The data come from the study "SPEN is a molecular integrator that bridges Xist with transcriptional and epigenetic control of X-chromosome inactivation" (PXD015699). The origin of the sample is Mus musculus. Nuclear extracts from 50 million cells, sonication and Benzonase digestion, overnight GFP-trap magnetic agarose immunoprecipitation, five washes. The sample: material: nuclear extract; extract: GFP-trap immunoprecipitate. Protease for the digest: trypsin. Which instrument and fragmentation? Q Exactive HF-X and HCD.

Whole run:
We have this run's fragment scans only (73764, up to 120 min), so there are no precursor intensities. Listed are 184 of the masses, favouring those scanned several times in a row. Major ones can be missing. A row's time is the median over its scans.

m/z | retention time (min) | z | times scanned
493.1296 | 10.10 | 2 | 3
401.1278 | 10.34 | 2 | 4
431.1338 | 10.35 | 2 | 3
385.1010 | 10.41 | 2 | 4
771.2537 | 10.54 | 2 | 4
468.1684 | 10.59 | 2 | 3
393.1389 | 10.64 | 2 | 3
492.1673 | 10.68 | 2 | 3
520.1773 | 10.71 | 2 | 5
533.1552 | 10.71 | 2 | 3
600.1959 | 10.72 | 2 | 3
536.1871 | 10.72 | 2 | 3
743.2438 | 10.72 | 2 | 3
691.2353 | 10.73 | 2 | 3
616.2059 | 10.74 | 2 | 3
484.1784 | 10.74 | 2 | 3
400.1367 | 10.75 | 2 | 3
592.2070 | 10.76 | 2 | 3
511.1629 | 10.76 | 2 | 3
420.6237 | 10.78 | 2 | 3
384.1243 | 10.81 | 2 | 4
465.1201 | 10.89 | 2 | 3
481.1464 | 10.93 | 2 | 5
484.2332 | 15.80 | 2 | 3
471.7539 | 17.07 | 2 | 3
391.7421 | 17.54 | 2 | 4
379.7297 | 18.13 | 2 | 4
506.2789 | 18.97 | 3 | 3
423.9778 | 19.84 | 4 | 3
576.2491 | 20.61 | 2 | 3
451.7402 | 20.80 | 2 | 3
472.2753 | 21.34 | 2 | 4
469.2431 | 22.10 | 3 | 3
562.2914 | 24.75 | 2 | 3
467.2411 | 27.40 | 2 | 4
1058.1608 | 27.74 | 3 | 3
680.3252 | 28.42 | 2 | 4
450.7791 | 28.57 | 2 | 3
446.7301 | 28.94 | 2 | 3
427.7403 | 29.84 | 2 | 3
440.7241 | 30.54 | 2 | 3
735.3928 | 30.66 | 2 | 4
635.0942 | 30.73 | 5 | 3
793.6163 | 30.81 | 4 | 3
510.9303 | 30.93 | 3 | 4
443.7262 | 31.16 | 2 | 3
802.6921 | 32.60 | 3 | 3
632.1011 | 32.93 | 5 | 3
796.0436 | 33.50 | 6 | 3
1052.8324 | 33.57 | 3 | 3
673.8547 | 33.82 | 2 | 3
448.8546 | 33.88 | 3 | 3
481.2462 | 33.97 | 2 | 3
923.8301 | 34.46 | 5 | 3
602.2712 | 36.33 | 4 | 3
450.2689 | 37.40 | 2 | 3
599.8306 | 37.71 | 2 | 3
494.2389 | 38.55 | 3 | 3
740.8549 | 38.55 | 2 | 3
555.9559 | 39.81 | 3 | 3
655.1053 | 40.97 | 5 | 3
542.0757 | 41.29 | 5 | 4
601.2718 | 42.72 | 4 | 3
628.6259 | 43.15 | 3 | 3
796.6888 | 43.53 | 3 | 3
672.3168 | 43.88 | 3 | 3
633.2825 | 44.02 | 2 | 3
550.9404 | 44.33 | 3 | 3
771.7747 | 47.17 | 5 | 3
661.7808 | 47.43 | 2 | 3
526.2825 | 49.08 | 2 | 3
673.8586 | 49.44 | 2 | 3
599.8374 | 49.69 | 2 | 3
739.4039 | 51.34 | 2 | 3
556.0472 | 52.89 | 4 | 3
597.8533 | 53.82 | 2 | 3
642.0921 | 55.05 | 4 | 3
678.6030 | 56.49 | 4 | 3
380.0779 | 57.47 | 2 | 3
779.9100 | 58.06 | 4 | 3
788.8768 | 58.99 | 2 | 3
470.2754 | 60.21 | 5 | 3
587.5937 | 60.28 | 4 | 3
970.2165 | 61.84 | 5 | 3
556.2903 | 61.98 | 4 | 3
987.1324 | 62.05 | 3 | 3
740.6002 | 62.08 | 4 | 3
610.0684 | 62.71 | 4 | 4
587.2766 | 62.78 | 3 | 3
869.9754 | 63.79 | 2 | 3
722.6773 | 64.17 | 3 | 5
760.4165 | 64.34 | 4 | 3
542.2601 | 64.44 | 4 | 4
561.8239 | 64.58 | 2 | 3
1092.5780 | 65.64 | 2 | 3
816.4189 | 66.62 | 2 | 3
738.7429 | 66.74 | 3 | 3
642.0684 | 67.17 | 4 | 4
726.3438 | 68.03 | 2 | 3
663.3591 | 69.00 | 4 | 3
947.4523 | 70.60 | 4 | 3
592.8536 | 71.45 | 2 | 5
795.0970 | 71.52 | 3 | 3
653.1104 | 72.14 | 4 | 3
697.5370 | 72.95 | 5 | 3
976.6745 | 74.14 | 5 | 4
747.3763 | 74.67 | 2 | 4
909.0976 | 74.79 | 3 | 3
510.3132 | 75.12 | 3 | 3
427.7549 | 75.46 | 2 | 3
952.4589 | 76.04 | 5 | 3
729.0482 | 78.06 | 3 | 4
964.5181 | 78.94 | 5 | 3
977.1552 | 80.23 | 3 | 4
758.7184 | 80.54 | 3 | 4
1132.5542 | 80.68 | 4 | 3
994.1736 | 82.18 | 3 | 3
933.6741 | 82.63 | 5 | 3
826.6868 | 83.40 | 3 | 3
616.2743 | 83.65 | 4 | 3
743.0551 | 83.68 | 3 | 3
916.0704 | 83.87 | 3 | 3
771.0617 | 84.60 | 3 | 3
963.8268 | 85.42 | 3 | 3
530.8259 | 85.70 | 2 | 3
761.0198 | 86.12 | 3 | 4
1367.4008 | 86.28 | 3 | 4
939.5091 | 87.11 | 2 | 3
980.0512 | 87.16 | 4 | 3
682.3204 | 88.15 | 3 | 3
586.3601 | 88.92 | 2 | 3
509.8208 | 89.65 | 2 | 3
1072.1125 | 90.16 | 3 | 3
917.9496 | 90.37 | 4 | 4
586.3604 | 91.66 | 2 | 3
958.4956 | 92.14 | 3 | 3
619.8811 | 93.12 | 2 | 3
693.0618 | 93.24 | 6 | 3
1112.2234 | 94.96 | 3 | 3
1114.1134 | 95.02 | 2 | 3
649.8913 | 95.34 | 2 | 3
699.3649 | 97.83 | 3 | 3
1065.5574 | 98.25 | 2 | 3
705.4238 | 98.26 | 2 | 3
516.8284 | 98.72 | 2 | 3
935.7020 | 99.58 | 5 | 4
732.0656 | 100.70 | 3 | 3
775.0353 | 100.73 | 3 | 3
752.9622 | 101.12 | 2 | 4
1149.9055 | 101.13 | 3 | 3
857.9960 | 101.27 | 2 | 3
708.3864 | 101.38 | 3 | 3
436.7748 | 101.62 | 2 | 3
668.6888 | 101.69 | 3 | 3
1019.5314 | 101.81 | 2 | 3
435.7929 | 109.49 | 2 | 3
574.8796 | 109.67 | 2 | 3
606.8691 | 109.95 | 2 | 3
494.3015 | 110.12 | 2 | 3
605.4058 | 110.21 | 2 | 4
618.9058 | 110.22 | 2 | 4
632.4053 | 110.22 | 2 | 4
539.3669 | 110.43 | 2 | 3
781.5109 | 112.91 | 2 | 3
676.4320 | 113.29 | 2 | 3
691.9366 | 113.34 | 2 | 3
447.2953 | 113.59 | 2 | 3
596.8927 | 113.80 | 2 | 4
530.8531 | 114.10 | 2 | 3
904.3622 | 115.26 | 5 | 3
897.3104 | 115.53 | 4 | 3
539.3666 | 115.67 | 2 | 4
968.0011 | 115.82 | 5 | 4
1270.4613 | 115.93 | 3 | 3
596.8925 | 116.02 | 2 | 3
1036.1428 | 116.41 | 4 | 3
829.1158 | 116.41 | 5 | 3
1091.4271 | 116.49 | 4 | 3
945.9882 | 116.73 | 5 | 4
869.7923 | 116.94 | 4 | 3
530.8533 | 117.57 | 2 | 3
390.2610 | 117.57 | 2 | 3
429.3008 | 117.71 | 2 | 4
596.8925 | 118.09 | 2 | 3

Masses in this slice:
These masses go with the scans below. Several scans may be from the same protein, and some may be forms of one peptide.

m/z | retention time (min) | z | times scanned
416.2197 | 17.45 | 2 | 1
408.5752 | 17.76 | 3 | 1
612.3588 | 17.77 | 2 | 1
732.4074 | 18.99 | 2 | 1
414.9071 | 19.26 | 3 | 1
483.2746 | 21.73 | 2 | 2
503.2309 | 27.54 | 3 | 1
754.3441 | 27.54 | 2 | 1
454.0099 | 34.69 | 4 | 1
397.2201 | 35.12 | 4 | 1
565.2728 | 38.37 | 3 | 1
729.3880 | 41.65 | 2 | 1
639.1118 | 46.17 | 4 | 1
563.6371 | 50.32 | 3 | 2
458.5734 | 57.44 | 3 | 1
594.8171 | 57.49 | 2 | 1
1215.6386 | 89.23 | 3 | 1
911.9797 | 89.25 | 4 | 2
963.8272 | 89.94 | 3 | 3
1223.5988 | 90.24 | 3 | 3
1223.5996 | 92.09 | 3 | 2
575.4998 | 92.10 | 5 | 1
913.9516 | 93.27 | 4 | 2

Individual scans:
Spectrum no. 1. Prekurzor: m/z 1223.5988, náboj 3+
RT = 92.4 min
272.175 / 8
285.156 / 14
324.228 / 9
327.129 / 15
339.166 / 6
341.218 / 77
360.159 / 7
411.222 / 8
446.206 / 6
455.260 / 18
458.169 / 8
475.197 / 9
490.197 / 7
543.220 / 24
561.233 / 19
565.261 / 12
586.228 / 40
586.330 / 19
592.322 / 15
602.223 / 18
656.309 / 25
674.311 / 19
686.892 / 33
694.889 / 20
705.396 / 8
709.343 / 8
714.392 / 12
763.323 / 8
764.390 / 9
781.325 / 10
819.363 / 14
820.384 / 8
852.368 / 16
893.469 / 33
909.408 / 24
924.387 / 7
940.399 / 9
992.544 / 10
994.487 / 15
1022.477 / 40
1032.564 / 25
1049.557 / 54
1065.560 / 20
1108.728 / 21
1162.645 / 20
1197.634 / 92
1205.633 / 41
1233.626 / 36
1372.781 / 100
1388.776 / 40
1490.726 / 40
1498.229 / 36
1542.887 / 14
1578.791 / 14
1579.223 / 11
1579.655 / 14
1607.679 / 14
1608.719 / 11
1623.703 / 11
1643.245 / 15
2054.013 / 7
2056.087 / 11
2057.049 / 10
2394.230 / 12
Ion assignments: 341.218 y3 +PPK; 455.260 y4 +N; 592.322 y5 +H; 705.396 y6 +I; 893.469 y8 +GM; 992.544 y9 +V; 1049.557 y10 +G; 1162.645 y11 +L; 1372.781 y13 +PL; 686.892 y13++; 1542.887 y15 +GL; 2056.087 y20; 2394.230 y24; 1197.634 y24++; 1498.229 y29++; 360.159 b3 +DLM; 561.233 b6 +GGS; 674.311 b7 +L; 543.220 b6-H2O; 656.309 b7-H2O; 324.228 internal LPL; 327.129 internal PND; 339.166 internal PGPS; 565.261 internal PGPSPE; 602.223 internal PNDM[Oxidation]Q
Leading candidate: DLMGGSLPNDM[Oxidation]QPGPSPESEAGLPLLGVGMIHNPPK, probability 0.90
Source protein: Sal-like protein 4 (Sall4, Q8BX22)

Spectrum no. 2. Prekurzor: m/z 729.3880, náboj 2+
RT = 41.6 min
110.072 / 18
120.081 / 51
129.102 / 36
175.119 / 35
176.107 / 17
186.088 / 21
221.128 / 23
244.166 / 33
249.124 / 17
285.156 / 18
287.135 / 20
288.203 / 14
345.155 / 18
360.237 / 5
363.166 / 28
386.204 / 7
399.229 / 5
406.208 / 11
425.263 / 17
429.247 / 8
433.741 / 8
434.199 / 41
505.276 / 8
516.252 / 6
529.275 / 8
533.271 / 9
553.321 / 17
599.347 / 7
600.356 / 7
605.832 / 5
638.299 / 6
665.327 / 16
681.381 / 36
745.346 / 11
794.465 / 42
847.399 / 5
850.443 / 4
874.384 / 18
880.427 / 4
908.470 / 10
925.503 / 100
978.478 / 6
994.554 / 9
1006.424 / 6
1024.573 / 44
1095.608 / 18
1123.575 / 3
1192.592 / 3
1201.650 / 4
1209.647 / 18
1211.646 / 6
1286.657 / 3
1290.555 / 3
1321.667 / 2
Ion assignments: 175.119 y1 +R; 288.203 y2 +I; 425.263 y3 +H; 553.321 y4 +Q; 681.381 y5 +Q; 794.465 y6 +L; 925.503 y7 +M; 1024.573 y8 +V; 1095.608 y9 +A; 1209.647 y10 +N; 249.124 b2 +FT; 363.166 b3 +N; 434.199 b4 +A; 533.271 b5 +V; 908.470 y7-NH3; 345.155 b3-H2O; 221.128 a2; 406.208 a4; 505.276 a5; 186.088 internal NA; 285.156 internal NAV; 287.135 internal TNA; 386.204 internal TNAV; 110.072 imm. H; 120.081 imm. F
Leading candidate: FTNAVMLQQHIR, probability 0.99
Source protein: Sal-like protein 4 (Sall4, Q8BX22)

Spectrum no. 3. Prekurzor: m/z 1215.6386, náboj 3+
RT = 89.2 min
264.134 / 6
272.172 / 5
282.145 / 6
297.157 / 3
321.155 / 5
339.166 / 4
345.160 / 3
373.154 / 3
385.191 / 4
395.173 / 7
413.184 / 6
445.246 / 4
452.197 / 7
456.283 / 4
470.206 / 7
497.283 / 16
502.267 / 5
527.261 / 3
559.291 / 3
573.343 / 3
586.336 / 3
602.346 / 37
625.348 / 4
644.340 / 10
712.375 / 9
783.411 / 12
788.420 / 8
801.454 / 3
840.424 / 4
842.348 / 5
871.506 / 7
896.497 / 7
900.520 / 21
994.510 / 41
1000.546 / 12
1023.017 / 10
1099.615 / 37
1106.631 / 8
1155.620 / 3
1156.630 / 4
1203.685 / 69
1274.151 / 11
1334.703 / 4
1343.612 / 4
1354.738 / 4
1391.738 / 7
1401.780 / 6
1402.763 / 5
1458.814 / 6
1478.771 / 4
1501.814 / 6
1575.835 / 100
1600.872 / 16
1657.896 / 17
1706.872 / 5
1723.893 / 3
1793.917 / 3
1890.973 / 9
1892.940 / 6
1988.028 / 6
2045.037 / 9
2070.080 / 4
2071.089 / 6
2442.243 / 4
Ion assignments: 272.172 y2 +PR; 497.283 y4 +PQ; 625.348 y5 +Q; 712.375 y6 +S; 783.411 y7 +A; 896.497 y8 +L; 1106.631 y10 +PL; 1203.685 y11 +P; 602.346 y11++; 1391.738 y13 +GM; 1478.771 y14 +S; 1575.835 y15 +P; 788.420 y15++; 1706.872 y16 +M; 1793.917 y17 +S; 1890.973 y18 +P; 1988.028 y19 +P; 994.510 y19++; 2045.037 y20 +G; 1023.017 y20++; 297.157 b3 +AQP; 644.340 b6 +TFV; 871.506 b8 +KV; 1000.546 b9 +E; 1099.615 b10 +V; 1354.738 b13 +PGT; 1501.814 b14 +F; 1600.872 b15 +V; 1657.896 b16 +G; 2070.080 b20; 2442.243 b24; 527.261 b5-H2O; 264.134 internal PPS-H2O; 282.145 internal PPS; 339.166 internal GPPS; 373.154 internal MPSG; 413.184 internal PPSM; 445.246 internal PTFV; 456.283 internal VKVE; 470.206 internal PSGMP; 502.267 internal PGTFV; 559.291 internal PGTFVG; 573.343 internal PTFVK; 2071.089 b20 isotope
Leading candidate: AQPTFVKVEVPGTFVGPPSMPSGMPPLLASQPQPR, probability 0.99
Source protein: Sal-like protein 4 (Sall4, Q8BX22)

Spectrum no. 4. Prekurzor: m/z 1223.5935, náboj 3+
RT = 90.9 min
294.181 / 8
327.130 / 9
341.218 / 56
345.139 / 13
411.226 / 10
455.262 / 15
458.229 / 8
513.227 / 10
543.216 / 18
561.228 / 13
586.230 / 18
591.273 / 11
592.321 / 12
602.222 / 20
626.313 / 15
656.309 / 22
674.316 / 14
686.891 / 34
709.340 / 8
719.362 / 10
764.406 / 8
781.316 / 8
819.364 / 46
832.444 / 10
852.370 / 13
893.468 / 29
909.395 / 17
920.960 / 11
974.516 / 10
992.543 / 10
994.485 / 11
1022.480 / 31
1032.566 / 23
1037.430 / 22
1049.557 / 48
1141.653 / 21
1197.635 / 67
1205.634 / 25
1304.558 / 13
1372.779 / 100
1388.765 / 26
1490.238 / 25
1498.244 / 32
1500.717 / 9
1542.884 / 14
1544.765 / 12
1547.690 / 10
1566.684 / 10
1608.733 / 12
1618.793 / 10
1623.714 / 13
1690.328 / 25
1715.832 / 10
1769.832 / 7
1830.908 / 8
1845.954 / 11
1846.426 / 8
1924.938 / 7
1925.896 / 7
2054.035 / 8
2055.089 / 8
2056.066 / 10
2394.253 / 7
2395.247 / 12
Same precursor as scan 1, but 2 min earlier. Shared peaks include that scan's y9, y10, y13, y13++, y15, y24, y24++ and y29++.
Ion assignments: 341.218 y3 +PPK; 455.262 y4 +N; 592.321 y5 +H; 893.468 y8 +GMI; 992.543 y9 +V; 1049.557 y10 +G; 1372.779 y13 +PLL; 686.891 y13++; 1542.884 y15 +GL; 2394.253 y24; 1197.635 y24++; 1498.244 y29++; 561.228 b6; 674.316 b7 +L; 656.309 b7-H2O; 327.130 internal PND; 345.139 internal SEAG; 602.222 internal PNDM[Oxidation]Q; 2395.247 y24 isotope
Leading candidate: DLMGGSLPNDM[Oxidation]QPGPSPESEAGLPLLGVGMIHNPPK, probability 0.90
Source protein: Sal-like protein 4 (Sall4, Q8BX22)

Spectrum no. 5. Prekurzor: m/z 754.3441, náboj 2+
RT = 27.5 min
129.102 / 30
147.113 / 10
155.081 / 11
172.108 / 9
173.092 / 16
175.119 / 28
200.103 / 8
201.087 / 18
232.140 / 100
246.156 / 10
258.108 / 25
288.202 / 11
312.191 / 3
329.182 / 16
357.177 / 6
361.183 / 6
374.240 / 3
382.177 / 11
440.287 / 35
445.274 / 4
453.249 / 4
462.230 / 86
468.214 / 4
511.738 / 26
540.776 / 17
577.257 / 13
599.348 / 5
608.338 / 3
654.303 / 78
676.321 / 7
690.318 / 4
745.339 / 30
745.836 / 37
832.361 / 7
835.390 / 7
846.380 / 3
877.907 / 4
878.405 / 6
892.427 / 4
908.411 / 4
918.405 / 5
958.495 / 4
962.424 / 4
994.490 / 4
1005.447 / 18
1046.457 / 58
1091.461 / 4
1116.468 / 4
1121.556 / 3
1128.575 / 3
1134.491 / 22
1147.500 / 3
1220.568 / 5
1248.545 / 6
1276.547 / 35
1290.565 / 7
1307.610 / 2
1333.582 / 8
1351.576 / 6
Ion assignments: 175.119 y1 +R; 232.140 y2 +G; 361.183 y3 +E; 462.230 y4 +T; 577.257 y5 +D; 676.321 y6 +V; 511.738 y9++ +SCR; 1307.610 y12 +GVE; 654.303 y12++; 201.087 b2 +AE; 258.108 b3 +G; 357.177 b4 +V; 832.361 b8; 1046.457 b10 +VD; 1147.500 b11 +T; 1276.547 b12 +E; 918.405 y8-NH3; 1005.447 y9-NH3; 1134.491 y10-NH3; 1290.565 y12-NH3; 173.092 a2; 329.182 a4; 1248.545 a12; 745.339 precursor-H2O++; 745.836 precursor-NH3++
Leading candidate: AEGVESCRVDTEGR, probability 0.99
Source protein: Sal-like protein 4 (Sall4, Q8BX22)

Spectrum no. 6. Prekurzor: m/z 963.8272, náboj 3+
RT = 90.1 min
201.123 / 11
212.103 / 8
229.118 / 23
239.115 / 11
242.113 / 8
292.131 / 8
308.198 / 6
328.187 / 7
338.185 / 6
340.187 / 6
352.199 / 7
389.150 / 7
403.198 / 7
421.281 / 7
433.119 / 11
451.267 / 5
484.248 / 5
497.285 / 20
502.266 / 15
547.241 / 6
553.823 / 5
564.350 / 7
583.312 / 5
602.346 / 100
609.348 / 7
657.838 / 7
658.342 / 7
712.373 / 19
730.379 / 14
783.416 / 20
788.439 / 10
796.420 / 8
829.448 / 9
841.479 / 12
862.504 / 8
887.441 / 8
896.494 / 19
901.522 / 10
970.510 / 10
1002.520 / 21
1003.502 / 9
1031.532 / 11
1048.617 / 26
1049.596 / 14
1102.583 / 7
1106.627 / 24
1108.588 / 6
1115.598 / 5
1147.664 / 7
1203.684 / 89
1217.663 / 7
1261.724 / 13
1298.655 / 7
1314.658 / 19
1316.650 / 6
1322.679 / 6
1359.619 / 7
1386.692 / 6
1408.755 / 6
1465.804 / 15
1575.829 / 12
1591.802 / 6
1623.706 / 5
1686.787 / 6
Against scan 3, the neutral mass is about 755.43 Da lighter. Shared peaks include scan 3's y4, y6, y7, y8, y10, y11 and y11++. Moved by the same mass: scan 3's b24 to 1686.787 (b17 here).
Ion assignments: 497.285 y4; 712.373 y6 +SQ; 783.416 y7 +A; 896.494 y8 +L; 1106.627 y10 +PL; 553.823 y10++; 1203.684 y11 +P; 602.346 y11++; 796.420 y15++; 1002.520 y19++; 229.118 b2 +VE; 328.187 b3 +V; 583.312 b6 +PGT; 730.379 b7 +F; 829.448 b8 +V; 1298.655 b13; 1686.787 b17; 970.510 y19-CH4SO++; 1322.679 y26-NH3++; 1386.692 y27-H2O++; 201.123 a2; 242.113 internal PSG; 308.198 internal PPL; 389.150 internal PSGM[Oxidation]; 403.198 internal PGTF; 421.281 internal PPLL; 502.266 internal PGTFV
Leading candidate: VEVPGTFVGPPSMPSGM[Oxidation]PPLLASQPQPR, probability 0.50; VEVPGTFVGPPSM[Oxidation]PSGMPPLLASQPQPR, probability 0.40
Same sequence; the site is what is uncertain.
Source protein: Sal-like protein 4 (Sall4, Q8BX22)

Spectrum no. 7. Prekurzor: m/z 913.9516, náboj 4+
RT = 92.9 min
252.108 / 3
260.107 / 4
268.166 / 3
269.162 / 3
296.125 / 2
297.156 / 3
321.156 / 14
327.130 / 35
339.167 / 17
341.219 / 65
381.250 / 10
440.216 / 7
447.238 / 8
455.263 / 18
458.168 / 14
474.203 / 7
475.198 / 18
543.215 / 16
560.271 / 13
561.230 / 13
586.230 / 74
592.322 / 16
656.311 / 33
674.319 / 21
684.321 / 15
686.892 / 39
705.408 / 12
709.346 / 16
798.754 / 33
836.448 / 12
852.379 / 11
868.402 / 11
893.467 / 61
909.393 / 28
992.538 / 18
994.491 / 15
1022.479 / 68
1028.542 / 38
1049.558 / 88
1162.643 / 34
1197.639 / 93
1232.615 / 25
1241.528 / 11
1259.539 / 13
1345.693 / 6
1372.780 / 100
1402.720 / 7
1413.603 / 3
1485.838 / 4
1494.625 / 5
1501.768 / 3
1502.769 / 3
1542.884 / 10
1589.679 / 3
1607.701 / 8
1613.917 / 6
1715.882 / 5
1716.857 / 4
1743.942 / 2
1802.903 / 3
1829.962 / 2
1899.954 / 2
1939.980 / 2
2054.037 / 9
Relative to scan 4, this peptide measures about 15.98 Da lighter. The peaks in common include that scan's y5, y8, y9, y10, y13, y13++, y15 and y24++.
Ion assignments: 341.219 y3 +PPK; 455.263 y4 +N; 592.322 y5 +H; 705.408 y6 +I; 836.448 y7 +M; 893.467 y8 +G; 447.238 y8++; 992.538 y9 +V; 1049.558 y10 +G; 1162.643 y11 +L; 1372.780 y13 +PL; 686.892 y13++; 1542.884 y15 +GL; 1613.917 y16 +A; 1028.542 y20++; 1197.639 y24++; 798.754 y24+++; 474.203 b5; 561.230 b6 +S; 674.319 b7 +L; 1259.539 b12; 1413.603 b14 +PG; 656.311 b7-H2O; 1241.528 b12-H2O; 252.108 internal HN; 260.107 internal MQ; 268.166 internal GLP; 327.130 internal PND; 339.167 internal PGPS; 381.250 internal GLPL; 440.216 internal LPND; 458.168 internal PNDM; 586.230 internal PNDMQ
Leading candidate: DLMGGSLPNDMQPGPSPESEAGLPLLGVGMIHNPPK, probability 0.99
Source protein: Sal-like protein 4 (Sall4, Q8BX22)

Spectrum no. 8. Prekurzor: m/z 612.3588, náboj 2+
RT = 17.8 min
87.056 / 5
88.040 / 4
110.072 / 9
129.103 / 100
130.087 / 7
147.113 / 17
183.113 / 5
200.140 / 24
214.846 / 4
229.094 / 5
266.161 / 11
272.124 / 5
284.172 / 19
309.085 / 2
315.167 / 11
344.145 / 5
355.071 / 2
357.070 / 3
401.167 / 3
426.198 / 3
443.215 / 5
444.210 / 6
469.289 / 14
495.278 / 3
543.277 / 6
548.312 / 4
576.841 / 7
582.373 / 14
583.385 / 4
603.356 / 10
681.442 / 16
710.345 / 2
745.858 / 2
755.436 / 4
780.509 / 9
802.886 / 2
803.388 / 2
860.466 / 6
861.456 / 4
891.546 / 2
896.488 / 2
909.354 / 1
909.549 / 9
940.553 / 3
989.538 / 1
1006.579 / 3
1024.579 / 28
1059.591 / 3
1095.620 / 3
Ion assignments: 147.113 y1 +K; 284.172 y2 +H; 469.289 y4 +GK; 582.373 y5 +L; 681.442 y6 +V; 780.509 y7 +V; 909.549 y8 +E; 1024.579 y9 +D; 576.841 y10++ +K; 200.140 b2 +AK; 315.167 b3 +D; 444.210 b4 +E; 543.277 b5 +V; 755.436 b7 +VL; 940.553 b9 +GK; 129.103 y1-H2O; 130.087 y1-NH3; 266.161 y2-H2O; 891.546 y8-H2O; 1006.579 y9-H2O; 183.113 b2-NH3; 426.198 b4-H2O; 1059.591 b10-H2O; 603.356 precursor-H2O++; 344.145 internal DEV; 443.215 internal DEVV; 88.040 imm. D; 110.072 imm. H
Leading candidate: AKDEVVLGKHK, probability 0.99
Source protein: Sal-like protein 4 (Sall4, Q8BX22)

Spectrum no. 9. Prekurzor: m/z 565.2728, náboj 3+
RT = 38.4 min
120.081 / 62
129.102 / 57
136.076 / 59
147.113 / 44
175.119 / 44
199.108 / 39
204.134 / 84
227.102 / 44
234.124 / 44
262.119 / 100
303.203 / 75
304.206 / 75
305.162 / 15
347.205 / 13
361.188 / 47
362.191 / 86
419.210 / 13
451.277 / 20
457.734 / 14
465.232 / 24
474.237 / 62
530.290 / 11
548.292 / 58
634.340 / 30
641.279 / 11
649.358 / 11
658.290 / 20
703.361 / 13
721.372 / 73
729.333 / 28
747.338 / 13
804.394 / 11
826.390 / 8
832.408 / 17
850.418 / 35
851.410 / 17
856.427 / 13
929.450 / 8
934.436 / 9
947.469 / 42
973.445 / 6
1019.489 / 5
Ion assignments: 147.113 y1 +K; 634.340 y6; 721.372 y7 +S; 361.188 y7++; 850.418 y8 +E; 947.469 y9 +P; 474.237 y9++; 747.338 b9; 973.445 b11 +PE; 129.102 y1-H2O; 703.361 y7-H2O; 832.408 y8-H2O; 929.450 y9-H2O; 465.232 y9-H2O++; 658.290 b8-H2O; 729.333 b9-H2O; 826.390 b10-H2O; 262.119 internal GGF; 120.081 imm. F
Leading candidate: AGGFQGTGAPESGSETLK, probability 0.90
Source protein: Sal-like protein 4 (Sall4, Q8BX22)

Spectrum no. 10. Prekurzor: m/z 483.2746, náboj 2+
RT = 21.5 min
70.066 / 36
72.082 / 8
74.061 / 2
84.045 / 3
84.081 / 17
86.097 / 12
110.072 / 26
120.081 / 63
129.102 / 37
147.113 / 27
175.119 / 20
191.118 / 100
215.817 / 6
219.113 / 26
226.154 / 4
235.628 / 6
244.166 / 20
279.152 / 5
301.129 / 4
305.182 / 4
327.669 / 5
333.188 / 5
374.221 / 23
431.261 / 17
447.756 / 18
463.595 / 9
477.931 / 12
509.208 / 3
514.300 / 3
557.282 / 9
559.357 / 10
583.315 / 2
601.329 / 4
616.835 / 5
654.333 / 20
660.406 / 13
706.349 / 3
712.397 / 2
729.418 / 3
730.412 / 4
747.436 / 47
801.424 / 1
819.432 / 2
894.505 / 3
Ion assignments: 147.113 y1 +K; 431.261 y4 +GNL; 559.357 y5 +K; 660.406 y6 +T; 747.436 y7 +S; 374.221 y7++; 894.505 y8 +F; 447.756 y8++; 219.113 b2 +AF; 706.349 b7; 819.432 b8 +L; 129.102 y1-H2O; 730.412 y7-NH3; 801.424 b8-H2O; 191.118 a2; 74.061 imm. T; 84.081 imm. K-NH3; 86.097 imm. L/I; 120.081 imm. F
Leading candidate: AFSTKGNLK, probability 0.99
Source protein: Sal-like protein 4 (Sall4, Q8BX22)
Probable second peptide in the scan: ANHEGPWPSHGTR, 3+, precursor 482.56. Ions: 175.119 y1; 333.188 y3; 509.208 b5; 557.282 y5; 654.333 y6

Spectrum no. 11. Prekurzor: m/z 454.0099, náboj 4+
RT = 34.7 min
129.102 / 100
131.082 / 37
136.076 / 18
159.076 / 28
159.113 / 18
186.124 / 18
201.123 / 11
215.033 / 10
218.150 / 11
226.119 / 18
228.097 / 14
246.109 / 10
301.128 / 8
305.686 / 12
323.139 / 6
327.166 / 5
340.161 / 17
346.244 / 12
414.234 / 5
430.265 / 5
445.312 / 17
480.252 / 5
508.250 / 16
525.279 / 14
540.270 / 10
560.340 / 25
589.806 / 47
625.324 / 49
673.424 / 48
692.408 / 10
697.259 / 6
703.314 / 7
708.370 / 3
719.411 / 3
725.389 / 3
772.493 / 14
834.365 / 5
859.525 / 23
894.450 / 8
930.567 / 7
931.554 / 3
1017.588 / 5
Ion assignments: 218.150 y2 +AK; 346.244 y3 +K; 445.312 y4 +V; 560.340 y5 +D; 673.424 y6 +L; 772.493 y7 +V; 859.525 y8 +S; 430.265 y8++; 930.567 y9 +A; 1017.588 y10 +S; 186.124 b2 +GK; 525.279 b5 +PQN; 725.389 b7 +LS; 129.102 y1-H2O; 201.123 y2-NH3; 508.250 b5-NH3; 708.370 b7-NH3; 228.097 internal SAS-H2O; 246.109 internal SAS; 340.161 internal PQN; 414.234 internal DVKA
Leading candidate: GKPQNLSASASVLDVKAK, probability 0.99
Source protein: Sal-like protein 4 (Sall4, Q8BX22)

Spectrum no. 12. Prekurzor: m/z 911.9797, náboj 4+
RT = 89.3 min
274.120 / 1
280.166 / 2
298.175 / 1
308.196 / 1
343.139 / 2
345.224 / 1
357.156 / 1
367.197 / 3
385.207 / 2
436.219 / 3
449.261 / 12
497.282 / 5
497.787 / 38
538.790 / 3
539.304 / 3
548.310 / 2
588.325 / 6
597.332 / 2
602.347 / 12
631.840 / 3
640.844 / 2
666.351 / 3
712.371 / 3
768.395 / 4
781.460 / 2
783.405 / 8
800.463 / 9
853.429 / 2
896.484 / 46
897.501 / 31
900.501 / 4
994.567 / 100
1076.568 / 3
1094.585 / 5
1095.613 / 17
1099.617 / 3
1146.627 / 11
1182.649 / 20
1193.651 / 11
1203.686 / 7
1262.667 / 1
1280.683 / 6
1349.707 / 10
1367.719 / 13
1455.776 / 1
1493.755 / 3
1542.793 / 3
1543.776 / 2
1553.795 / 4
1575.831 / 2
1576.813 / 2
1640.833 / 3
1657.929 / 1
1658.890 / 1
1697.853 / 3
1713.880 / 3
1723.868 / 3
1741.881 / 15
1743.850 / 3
The same neutral mass as scan 3, at another charge and at about the same time. The peaks in common include scan 3's b10, y4, y6, y7, y8, y11, y11++ and y15.
Ion assignments: 497.282 y4; 712.371 y6 +SQ; 783.405 y7 +A; 896.484 y8 +L; 1203.686 y11 +PPL; 602.347 y11++; 1575.831 y15; 1099.617 b10
Leading candidate: AQPTFVKVEVPGTFVGPPSMPSGMPPLLASQPQPR, probability 0.60
Source protein: Sal-like protein 4 (Sall4, Q8BX22), if the peptide is right
Probable second peptide in the scan: DSPVRDLLPTVSSWSTPPPSSLAGLR, 3+, precursor 912.48. Ions: 345.224 y3; 800.463 y8; 994.567 y10; 1094.585 b10; 1095.613 y11; 1182.649 y12; 1193.651 b11; 1280.683 b12; 1367.719 b13; 1542.793 y15; 1553.795 b14; 1640.833 b15; 1741.881 b16

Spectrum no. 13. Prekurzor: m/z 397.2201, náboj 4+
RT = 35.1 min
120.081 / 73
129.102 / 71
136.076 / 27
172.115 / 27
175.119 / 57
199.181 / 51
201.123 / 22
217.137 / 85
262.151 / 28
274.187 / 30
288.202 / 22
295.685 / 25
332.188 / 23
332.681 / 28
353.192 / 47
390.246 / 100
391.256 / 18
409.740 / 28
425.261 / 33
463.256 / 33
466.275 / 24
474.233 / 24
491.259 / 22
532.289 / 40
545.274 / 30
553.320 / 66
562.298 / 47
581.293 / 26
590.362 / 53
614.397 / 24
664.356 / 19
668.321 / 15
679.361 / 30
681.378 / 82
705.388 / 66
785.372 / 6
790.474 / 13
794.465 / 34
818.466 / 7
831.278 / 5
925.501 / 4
Against scan 2, the neutral mass is about 128.09 Da heavier. The peaks in common include that scan's y1, y2, y3, y4, y5, y6 and y7. Shifted by that mass: scan 2's b3 to 491.259 (b4 here), b4 to 562.298 (b5 here).
Ion assignments: 175.119 y1 +R; 288.202 y2 +I; 425.261 y3 +H; 553.320 y4 +Q; 681.378 y5 +Q; 794.465 y6 +L; 925.501 y7 +M; 463.256 y7++; 491.259 b4; 562.298 b5 +A; 664.356 y5-NH3; 332.681 y5-NH3++; 474.233 b4-NH3; 545.274 b5-NH3; 120.081 imm. F
Leading candidate: KFTNAVMLQQHIR, probability 0.99
Source protein: Sal-like protein 4 (Sall4, Q8BX22)

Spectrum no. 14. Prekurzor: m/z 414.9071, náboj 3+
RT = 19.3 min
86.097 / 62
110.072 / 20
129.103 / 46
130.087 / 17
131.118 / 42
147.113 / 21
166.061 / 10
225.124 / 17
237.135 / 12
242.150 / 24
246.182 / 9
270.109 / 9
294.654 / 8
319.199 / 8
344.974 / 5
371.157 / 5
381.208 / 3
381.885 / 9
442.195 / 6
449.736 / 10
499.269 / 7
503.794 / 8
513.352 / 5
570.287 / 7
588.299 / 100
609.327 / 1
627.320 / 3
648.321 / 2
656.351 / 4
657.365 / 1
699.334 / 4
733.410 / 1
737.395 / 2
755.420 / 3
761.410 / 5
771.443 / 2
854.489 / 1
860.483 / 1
Ion assignments: 147.113 y1 +K; 246.182 y2 +V; 503.794 y8++; 381.885 y9+++ +H; 237.135 b2 +VH; 771.443 b6; 499.269 b8++ +PE; 129.103 y1-H2O; 130.087 y1-NH3; 86.097 imm. L/I; 110.072 imm. H
Leading candidate: VHLQRHPEVK, probability 0.98
Source protein: Sal-like protein 4 (Sall4, Q8BX22)

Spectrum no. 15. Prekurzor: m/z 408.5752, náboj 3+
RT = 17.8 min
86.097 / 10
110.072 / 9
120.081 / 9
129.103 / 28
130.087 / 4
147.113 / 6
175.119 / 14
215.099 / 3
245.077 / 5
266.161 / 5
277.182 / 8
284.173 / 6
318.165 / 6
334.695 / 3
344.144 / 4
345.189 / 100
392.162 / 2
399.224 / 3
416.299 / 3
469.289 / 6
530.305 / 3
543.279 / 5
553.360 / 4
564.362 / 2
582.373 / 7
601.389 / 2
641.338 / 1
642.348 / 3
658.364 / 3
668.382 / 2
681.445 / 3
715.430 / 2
Same neutral mass as scan 8, in a different charge state and at about the same time. The peaks in common include scan 8's b5, y1, y2, y4, y5 and y6.
Ion assignments: 147.113 y1 +K; 284.173 y2 +H; 469.289 y4 +GK; 582.373 y5 +L; 681.445 y6 +V; 543.279 b5; 642.348 b6 +V; 129.103 y1-H2O; 130.087 y1-NH3; 266.161 y2-H2O; 530.305 b10-H2O++; 344.144 internal DEV; 86.097 imm. L/I; 110.072 imm. H
Leading candidate: AKDEVVLGKHK, probability 0.99
Source protein: Sal-like protein 4 (Sall4, Q8BX22)

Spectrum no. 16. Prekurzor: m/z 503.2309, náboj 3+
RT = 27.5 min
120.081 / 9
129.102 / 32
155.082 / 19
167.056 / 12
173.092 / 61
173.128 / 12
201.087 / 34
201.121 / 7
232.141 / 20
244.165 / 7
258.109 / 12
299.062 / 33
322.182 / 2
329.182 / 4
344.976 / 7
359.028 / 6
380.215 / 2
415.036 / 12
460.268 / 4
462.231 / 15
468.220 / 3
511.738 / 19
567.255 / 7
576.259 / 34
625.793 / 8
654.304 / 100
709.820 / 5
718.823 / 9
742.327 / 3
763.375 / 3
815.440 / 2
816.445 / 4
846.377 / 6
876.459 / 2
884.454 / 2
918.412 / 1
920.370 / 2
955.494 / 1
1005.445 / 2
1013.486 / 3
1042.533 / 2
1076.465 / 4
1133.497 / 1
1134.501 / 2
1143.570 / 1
Same neutral mass as scan 5, in a different charge state and at about the same time. The peaks in common include that scan's b2, b3, y2, y4, y9++ and y12++.
Ion assignments: 232.141 y2 +GR; 462.231 y4 +TE; 468.220 y8++; 511.738 y9++ +S; 576.259 y10++ +E; 625.793 y11++ +V; 654.304 y12++ +G; 718.823 y13++ +E; 201.087 b2 +AE; 258.109 b3 +G; 918.412 y8-NH3; 1005.445 y9-NH3; 1133.497 y10-H2O; 567.255 y10-H2O++; 709.820 y13-H2O++; 173.092 a2
Leading candidate: AEGVESCRVDTEGR, probability 0.99
Source protein: Sal-like protein 4 (Sall4, Q8BX22)

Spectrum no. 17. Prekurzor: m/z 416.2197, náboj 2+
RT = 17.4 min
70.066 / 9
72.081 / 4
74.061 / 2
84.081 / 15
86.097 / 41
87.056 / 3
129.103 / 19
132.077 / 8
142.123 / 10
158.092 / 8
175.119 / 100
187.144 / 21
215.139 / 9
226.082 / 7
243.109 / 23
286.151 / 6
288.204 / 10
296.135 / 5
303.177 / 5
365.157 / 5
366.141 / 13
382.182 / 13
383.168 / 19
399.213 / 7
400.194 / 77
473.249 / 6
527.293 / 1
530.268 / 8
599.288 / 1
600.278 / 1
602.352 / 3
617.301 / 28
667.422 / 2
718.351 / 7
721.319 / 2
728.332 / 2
Ion assignments: 175.119 y1 +R; 473.249 y4 +PNS; 530.268 y5 +G; 617.301 y6 +S; 718.351 y7 +T; 215.139 b2 +LT; 158.092 y1-NH3; 599.288 y6-H2O; 600.278 y6-NH3; 187.144 a2; 70.066 imm. P; 74.061 imm. T; 86.097 imm. L/I; 87.056 imm. N
Leading candidate: LTSGPNSR, probability 0.99
Source protein: Sal-like protein 4 (Sall4, Q8BX22)

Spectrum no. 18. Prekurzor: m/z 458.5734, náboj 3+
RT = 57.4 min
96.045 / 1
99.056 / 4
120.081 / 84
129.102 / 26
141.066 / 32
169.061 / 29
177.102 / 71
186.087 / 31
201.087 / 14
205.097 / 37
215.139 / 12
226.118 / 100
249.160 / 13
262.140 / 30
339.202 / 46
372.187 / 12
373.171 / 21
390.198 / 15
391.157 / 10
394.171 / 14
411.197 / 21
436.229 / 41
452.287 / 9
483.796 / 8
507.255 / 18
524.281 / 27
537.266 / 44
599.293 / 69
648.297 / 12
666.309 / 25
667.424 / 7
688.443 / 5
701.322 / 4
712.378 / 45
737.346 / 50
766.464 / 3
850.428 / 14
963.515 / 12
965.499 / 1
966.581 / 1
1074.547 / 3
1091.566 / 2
Ion assignments: 262.140 y2 +DK; 390.198 y3 +Q; 537.266 y4 +F; 666.309 y5 +E; 737.346 y6 +A; 850.428 y7 +L; 963.515 y8 +L; 1091.566 y9 +Q; 186.087 b2 +AN; 411.197 b4 +PQ; 524.281 b5 +L; 129.102 y1-H2O; 372.187 y3-H2O; 373.171 y3-NH3; 648.297 y5-H2O; 1074.547 y9-NH3; 169.061 b2-NH3; 394.171 b4-NH3; 507.255 b5-NH3; 201.087 internal AE; 226.118 internal PQ; 339.202 internal PQL; 452.287 internal PQLL; 120.081 imm. F
Leading candidate: ANPQLLAEFQDK, probability 0.99
Source protein: Sal-like protein 4 (Sall4, Q8BX22)

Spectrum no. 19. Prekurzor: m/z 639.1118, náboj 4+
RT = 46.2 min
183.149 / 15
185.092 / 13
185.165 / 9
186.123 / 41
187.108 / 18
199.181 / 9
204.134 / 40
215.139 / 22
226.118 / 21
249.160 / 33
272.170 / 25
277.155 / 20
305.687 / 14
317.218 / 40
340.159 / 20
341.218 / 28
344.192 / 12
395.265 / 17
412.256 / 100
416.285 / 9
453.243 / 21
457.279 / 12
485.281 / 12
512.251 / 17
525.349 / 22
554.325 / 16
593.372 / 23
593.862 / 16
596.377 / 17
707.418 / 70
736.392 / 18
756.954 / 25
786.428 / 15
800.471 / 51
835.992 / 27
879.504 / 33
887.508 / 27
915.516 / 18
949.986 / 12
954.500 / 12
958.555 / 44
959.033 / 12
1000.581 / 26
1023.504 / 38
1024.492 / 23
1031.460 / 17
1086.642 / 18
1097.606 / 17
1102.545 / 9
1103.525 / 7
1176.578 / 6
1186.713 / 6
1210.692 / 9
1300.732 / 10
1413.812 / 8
Relative to scan 11, this peptide measures about 740.41 Da heavier. The peaks in common include that scan's b2. Moved by the same mass, divided by the ion's charge: that scan's y2 to 958.555 (y9 here), y3 to 1086.642 (y10 here), y5 to 1300.732 (y12 here), y6 to 1413.812 (y13 here), y8++ to 800.471 (y15++ here).
Ion assignments: 204.134 y2 +GK; 317.218 y3 +L; 416.285 y4 +V; 887.508 y8; 958.555 y9 +A; 1086.642 y10 +K; 1300.732 y12 +DV; 1413.812 y13 +L; 707.418 y13++; 756.954 y14++ +V; 800.471 y15++ +S; 835.992 y16++ +A; 879.504 y17++ +S; 186.123 b2 +GK; 954.500 b10; 187.108 y2-NH3; 1024.492 b11-NH3; 226.118 internal PQ; 340.159 internal PQN; 453.243 internal PQNL
Leading candidate: GKPQNLSASASVLDVKAKDEVVLGK, probability 0.99
Source protein: Sal-like protein 4 (Sall4, Q8BX22)

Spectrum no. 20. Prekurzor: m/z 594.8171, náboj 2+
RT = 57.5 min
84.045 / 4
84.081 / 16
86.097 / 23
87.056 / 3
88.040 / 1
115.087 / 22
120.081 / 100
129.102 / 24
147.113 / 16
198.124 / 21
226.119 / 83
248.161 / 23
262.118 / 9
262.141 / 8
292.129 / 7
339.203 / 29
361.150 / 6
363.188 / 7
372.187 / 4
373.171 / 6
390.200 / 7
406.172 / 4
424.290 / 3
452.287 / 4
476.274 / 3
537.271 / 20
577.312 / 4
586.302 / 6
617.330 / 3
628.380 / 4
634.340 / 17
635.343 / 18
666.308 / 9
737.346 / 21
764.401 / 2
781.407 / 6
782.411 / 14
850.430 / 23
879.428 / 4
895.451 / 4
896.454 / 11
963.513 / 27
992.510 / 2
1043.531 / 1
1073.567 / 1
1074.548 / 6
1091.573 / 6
Compared with scan 18, this peptide measures about 185.08 Da lighter. Recurring here: that scan's y2, y3, y4, y5, y6, y7, y8 and y9. Shifted by that mass: scan 18's b4 to 226.119 (b2 here), b5 to 339.203 (b3 here).
Ion assignments: 147.113 y1 +K; 262.141 y2 +D; 390.200 y3 +Q; 537.271 y4 +F; 666.308 y5 +E; 737.346 y6 +A; 850.430 y7 +L; 963.513 y8 +L; 1091.573 y9 +Q; 226.119 b2 +PQ; 339.203 b3 +L; 452.287 b4 +L; 129.102 y1-H2O; 372.187 y3-H2O; 373.171 y3-NH3; 1073.567 y9-H2O; 1074.548 y9-NH3; 635.343 b6-NH3; 782.411 b7-NH3; 198.124 a2; 424.290 a4; 586.302 precursor-NH3++; 84.045 imm. E-H2O; 84.081 imm. K-NH3; 86.097 imm. L/I; 88.040 imm. D; 120.081 imm. F
Leading candidate: PQLLAEFQDK, probability 0.99
Source protein: Sal-like protein 4 (Sall4, Q8BX22)

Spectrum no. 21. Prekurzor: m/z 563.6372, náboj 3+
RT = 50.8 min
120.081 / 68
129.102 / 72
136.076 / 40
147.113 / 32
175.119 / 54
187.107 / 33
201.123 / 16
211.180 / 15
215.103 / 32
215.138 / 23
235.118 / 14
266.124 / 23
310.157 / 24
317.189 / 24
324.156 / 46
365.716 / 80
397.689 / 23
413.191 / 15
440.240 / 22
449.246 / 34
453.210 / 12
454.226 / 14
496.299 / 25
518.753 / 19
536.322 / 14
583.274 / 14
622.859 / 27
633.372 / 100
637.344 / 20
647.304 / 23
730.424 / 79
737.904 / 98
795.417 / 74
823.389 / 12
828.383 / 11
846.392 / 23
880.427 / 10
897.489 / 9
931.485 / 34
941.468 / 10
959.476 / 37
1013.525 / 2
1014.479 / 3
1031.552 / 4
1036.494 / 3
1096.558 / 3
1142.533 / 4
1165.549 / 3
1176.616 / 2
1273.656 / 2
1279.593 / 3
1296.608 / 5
Ion assignments: 175.119 y1 +R; 536.322 y4 +TFI; 633.372 y5 +P; 317.189 y5++; 730.424 y6 +P; 365.716 y6++; 622.859 y11++; 737.904 y13++ +TE; 795.417 y14++ +D; 215.103 b2 +VD; 846.392 b8; 959.476 b9 +L; 828.383 b8-H2O; 941.468 b9-H2O; 187.107 a2; 931.485 a9; 201.123 internal SL; 120.081 imm. F
Leading candidate: VDTEGRTSLPPTFIR, probability 0.99
Source protein: Sal-like protein 4 (Sall4, Q8BX22)

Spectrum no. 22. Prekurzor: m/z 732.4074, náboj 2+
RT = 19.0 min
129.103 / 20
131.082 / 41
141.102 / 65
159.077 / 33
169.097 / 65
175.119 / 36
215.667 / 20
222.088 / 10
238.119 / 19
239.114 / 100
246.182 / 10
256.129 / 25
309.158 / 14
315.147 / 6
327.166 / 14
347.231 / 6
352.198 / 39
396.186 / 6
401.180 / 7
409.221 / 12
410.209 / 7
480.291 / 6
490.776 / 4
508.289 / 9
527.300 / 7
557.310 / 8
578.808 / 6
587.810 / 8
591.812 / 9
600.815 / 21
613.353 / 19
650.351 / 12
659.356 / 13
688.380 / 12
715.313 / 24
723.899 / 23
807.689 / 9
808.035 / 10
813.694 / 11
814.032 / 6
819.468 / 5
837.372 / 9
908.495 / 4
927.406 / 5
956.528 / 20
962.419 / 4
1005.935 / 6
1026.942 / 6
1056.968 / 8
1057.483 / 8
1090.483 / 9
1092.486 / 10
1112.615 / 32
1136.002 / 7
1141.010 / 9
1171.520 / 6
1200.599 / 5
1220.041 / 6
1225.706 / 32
Ion assignments: 246.182 y2 +VK; 347.231 y3 +T; 819.468 y7; 956.528 y8 +H; 1112.615 y10 +GV; 1225.706 y11 +L; 613.353 y11++; 239.114 b2 +TH; 352.198 b3 +L; 409.221 b4 +G; 508.289 b5 +V; 659.356 b12++; 129.103 y1-H2O; 600.815 b11-H2O++; 650.351 b12-H2O++; 480.291 a5; 723.899 precursor-NH3++
Leading candidate: THLGVHRTNTTVK, probability 0.99
Source protein: Sal-like protein 4 (Sall4, Q8BX22)

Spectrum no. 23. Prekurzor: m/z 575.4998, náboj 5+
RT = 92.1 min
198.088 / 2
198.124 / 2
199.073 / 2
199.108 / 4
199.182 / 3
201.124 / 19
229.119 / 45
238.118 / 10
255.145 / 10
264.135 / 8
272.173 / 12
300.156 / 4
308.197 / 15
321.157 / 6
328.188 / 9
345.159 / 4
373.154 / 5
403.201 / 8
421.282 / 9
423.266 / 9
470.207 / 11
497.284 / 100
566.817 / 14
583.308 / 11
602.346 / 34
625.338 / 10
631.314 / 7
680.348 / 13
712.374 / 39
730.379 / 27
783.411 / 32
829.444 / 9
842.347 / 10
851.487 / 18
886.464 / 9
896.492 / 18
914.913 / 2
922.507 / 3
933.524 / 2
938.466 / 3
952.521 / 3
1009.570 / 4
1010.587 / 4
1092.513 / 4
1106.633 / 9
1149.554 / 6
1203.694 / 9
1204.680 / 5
Compared with scan 3, the neutral mass is about 771.43 Da lighter. Recurring here: that scan's y4, y5, y6, y7, y8, y10, y11 and y11++. Moved by the same mass: scan 3's b9 to 229.119 (b2 here), b10 to 328.188 (b3 here), b13 to 583.308 (b6 here), b14 to 730.379 (b7 here), b15 to 829.444 (b8 here).
Ion assignments: 272.173 y2 +PR; 497.284 y4 +PQ; 625.338 y5 +Q; 712.374 y6 +S; 783.411 y7 +A; 896.492 y8 +L; 1009.570 y9 +L; 1106.633 y10 +P; 1203.694 y11 +P; 602.346 y11++; 229.119 b2 +VE; 328.188 b3 +V; 583.308 b6 +PGT; 730.379 b7 +F; 829.444 b8 +V; 886.464 b9 +G; 255.145 y2-NH3; 201.124 a2; 308.197 internal PPL; 373.154 internal MPSG; 421.282 internal PPLL; 470.207 internal PSGMP
Leading candidate: VEVPGTFVGPPSMPSGMPPLLASQPQPR, probability 0.99
Source protein: Sal-like protein 4 (Sall4, Q8BX22)

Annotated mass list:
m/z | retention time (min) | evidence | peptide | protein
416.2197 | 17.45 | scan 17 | LTSGPNSR | Sall4
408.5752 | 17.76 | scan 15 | AKDEVVLGKHK | Sall4
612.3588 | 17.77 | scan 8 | AKDEVVLGKHK | Sall4
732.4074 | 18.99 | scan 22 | THLGVHRTNTTVK | Sall4
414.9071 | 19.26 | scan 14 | VHLQRHPEVK | Sall4
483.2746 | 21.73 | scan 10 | AFSTKGNLK | Sall4
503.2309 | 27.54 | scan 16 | AEGVESCRVDTEGR | Sall4
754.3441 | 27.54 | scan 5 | AEGVESCRVDTEGR | Sall4
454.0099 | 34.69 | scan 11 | GKPQNLSASASVLDVKAK | Sall4
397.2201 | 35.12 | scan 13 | KFTNAVMLQQHIR | Sall4
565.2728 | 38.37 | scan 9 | AGGFQGTGAPESGSETLK | Sall4
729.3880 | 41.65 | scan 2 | FTNAVMLQQHIR | Sall4
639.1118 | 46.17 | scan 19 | GKPQNLSASASVLDVKAKDEVVLGK | Sall4
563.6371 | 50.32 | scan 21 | VDTEGRTSLPPTFIR | Sall4
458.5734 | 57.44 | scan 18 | ANPQLLAEFQDK | Sall4
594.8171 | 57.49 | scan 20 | PQLLAEFQDK | Sall4
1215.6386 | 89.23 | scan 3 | AQPTFVKVEVPGTFVGPPSMPSGMPPLLASQPQPR | Sall4
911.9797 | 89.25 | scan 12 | AQPTFVKVEVPGTFVGPPSMPSGMPPLLASQPQPR (uncertain) | Sall4, if the peptide is right
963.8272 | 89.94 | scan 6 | VEVPGTFVGPPSMPSGM[Oxidation]PPLLASQPQPR (site uncertain) | Sall4
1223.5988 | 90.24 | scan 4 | DLMGGSLPNDM[Oxidation]QPGPSPESEAGLPLLGVGMIHNPPK | Sall4
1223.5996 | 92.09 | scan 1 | DLMGGSLPNDM[Oxidation]QPGPSPESEAGLPLLGVGMIHNPPK | Sall4
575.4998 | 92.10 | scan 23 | VEVPGTFVGPPSMPSGMPPLLASQPQPR | Sall4
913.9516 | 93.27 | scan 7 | DLMGGSLPNDMQPGPSPESEAGLPLLGVGMIHNPPK | Sall4

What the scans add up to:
- Scans 1, 2, 3, 4, 5, 6, 7, 8, 9, 10, 11, 13, 14, 15, 16, 17, 18, 19, 20, 21, 22 and 23: 17 peptides of Sal-like protein 4 (Sall4, Q8BX22). These scans cover residues 362-388, 432-453, 496-557, 609-630, 641-653 and 817-874 of its 1067 residues. Scan 12 may belong here too.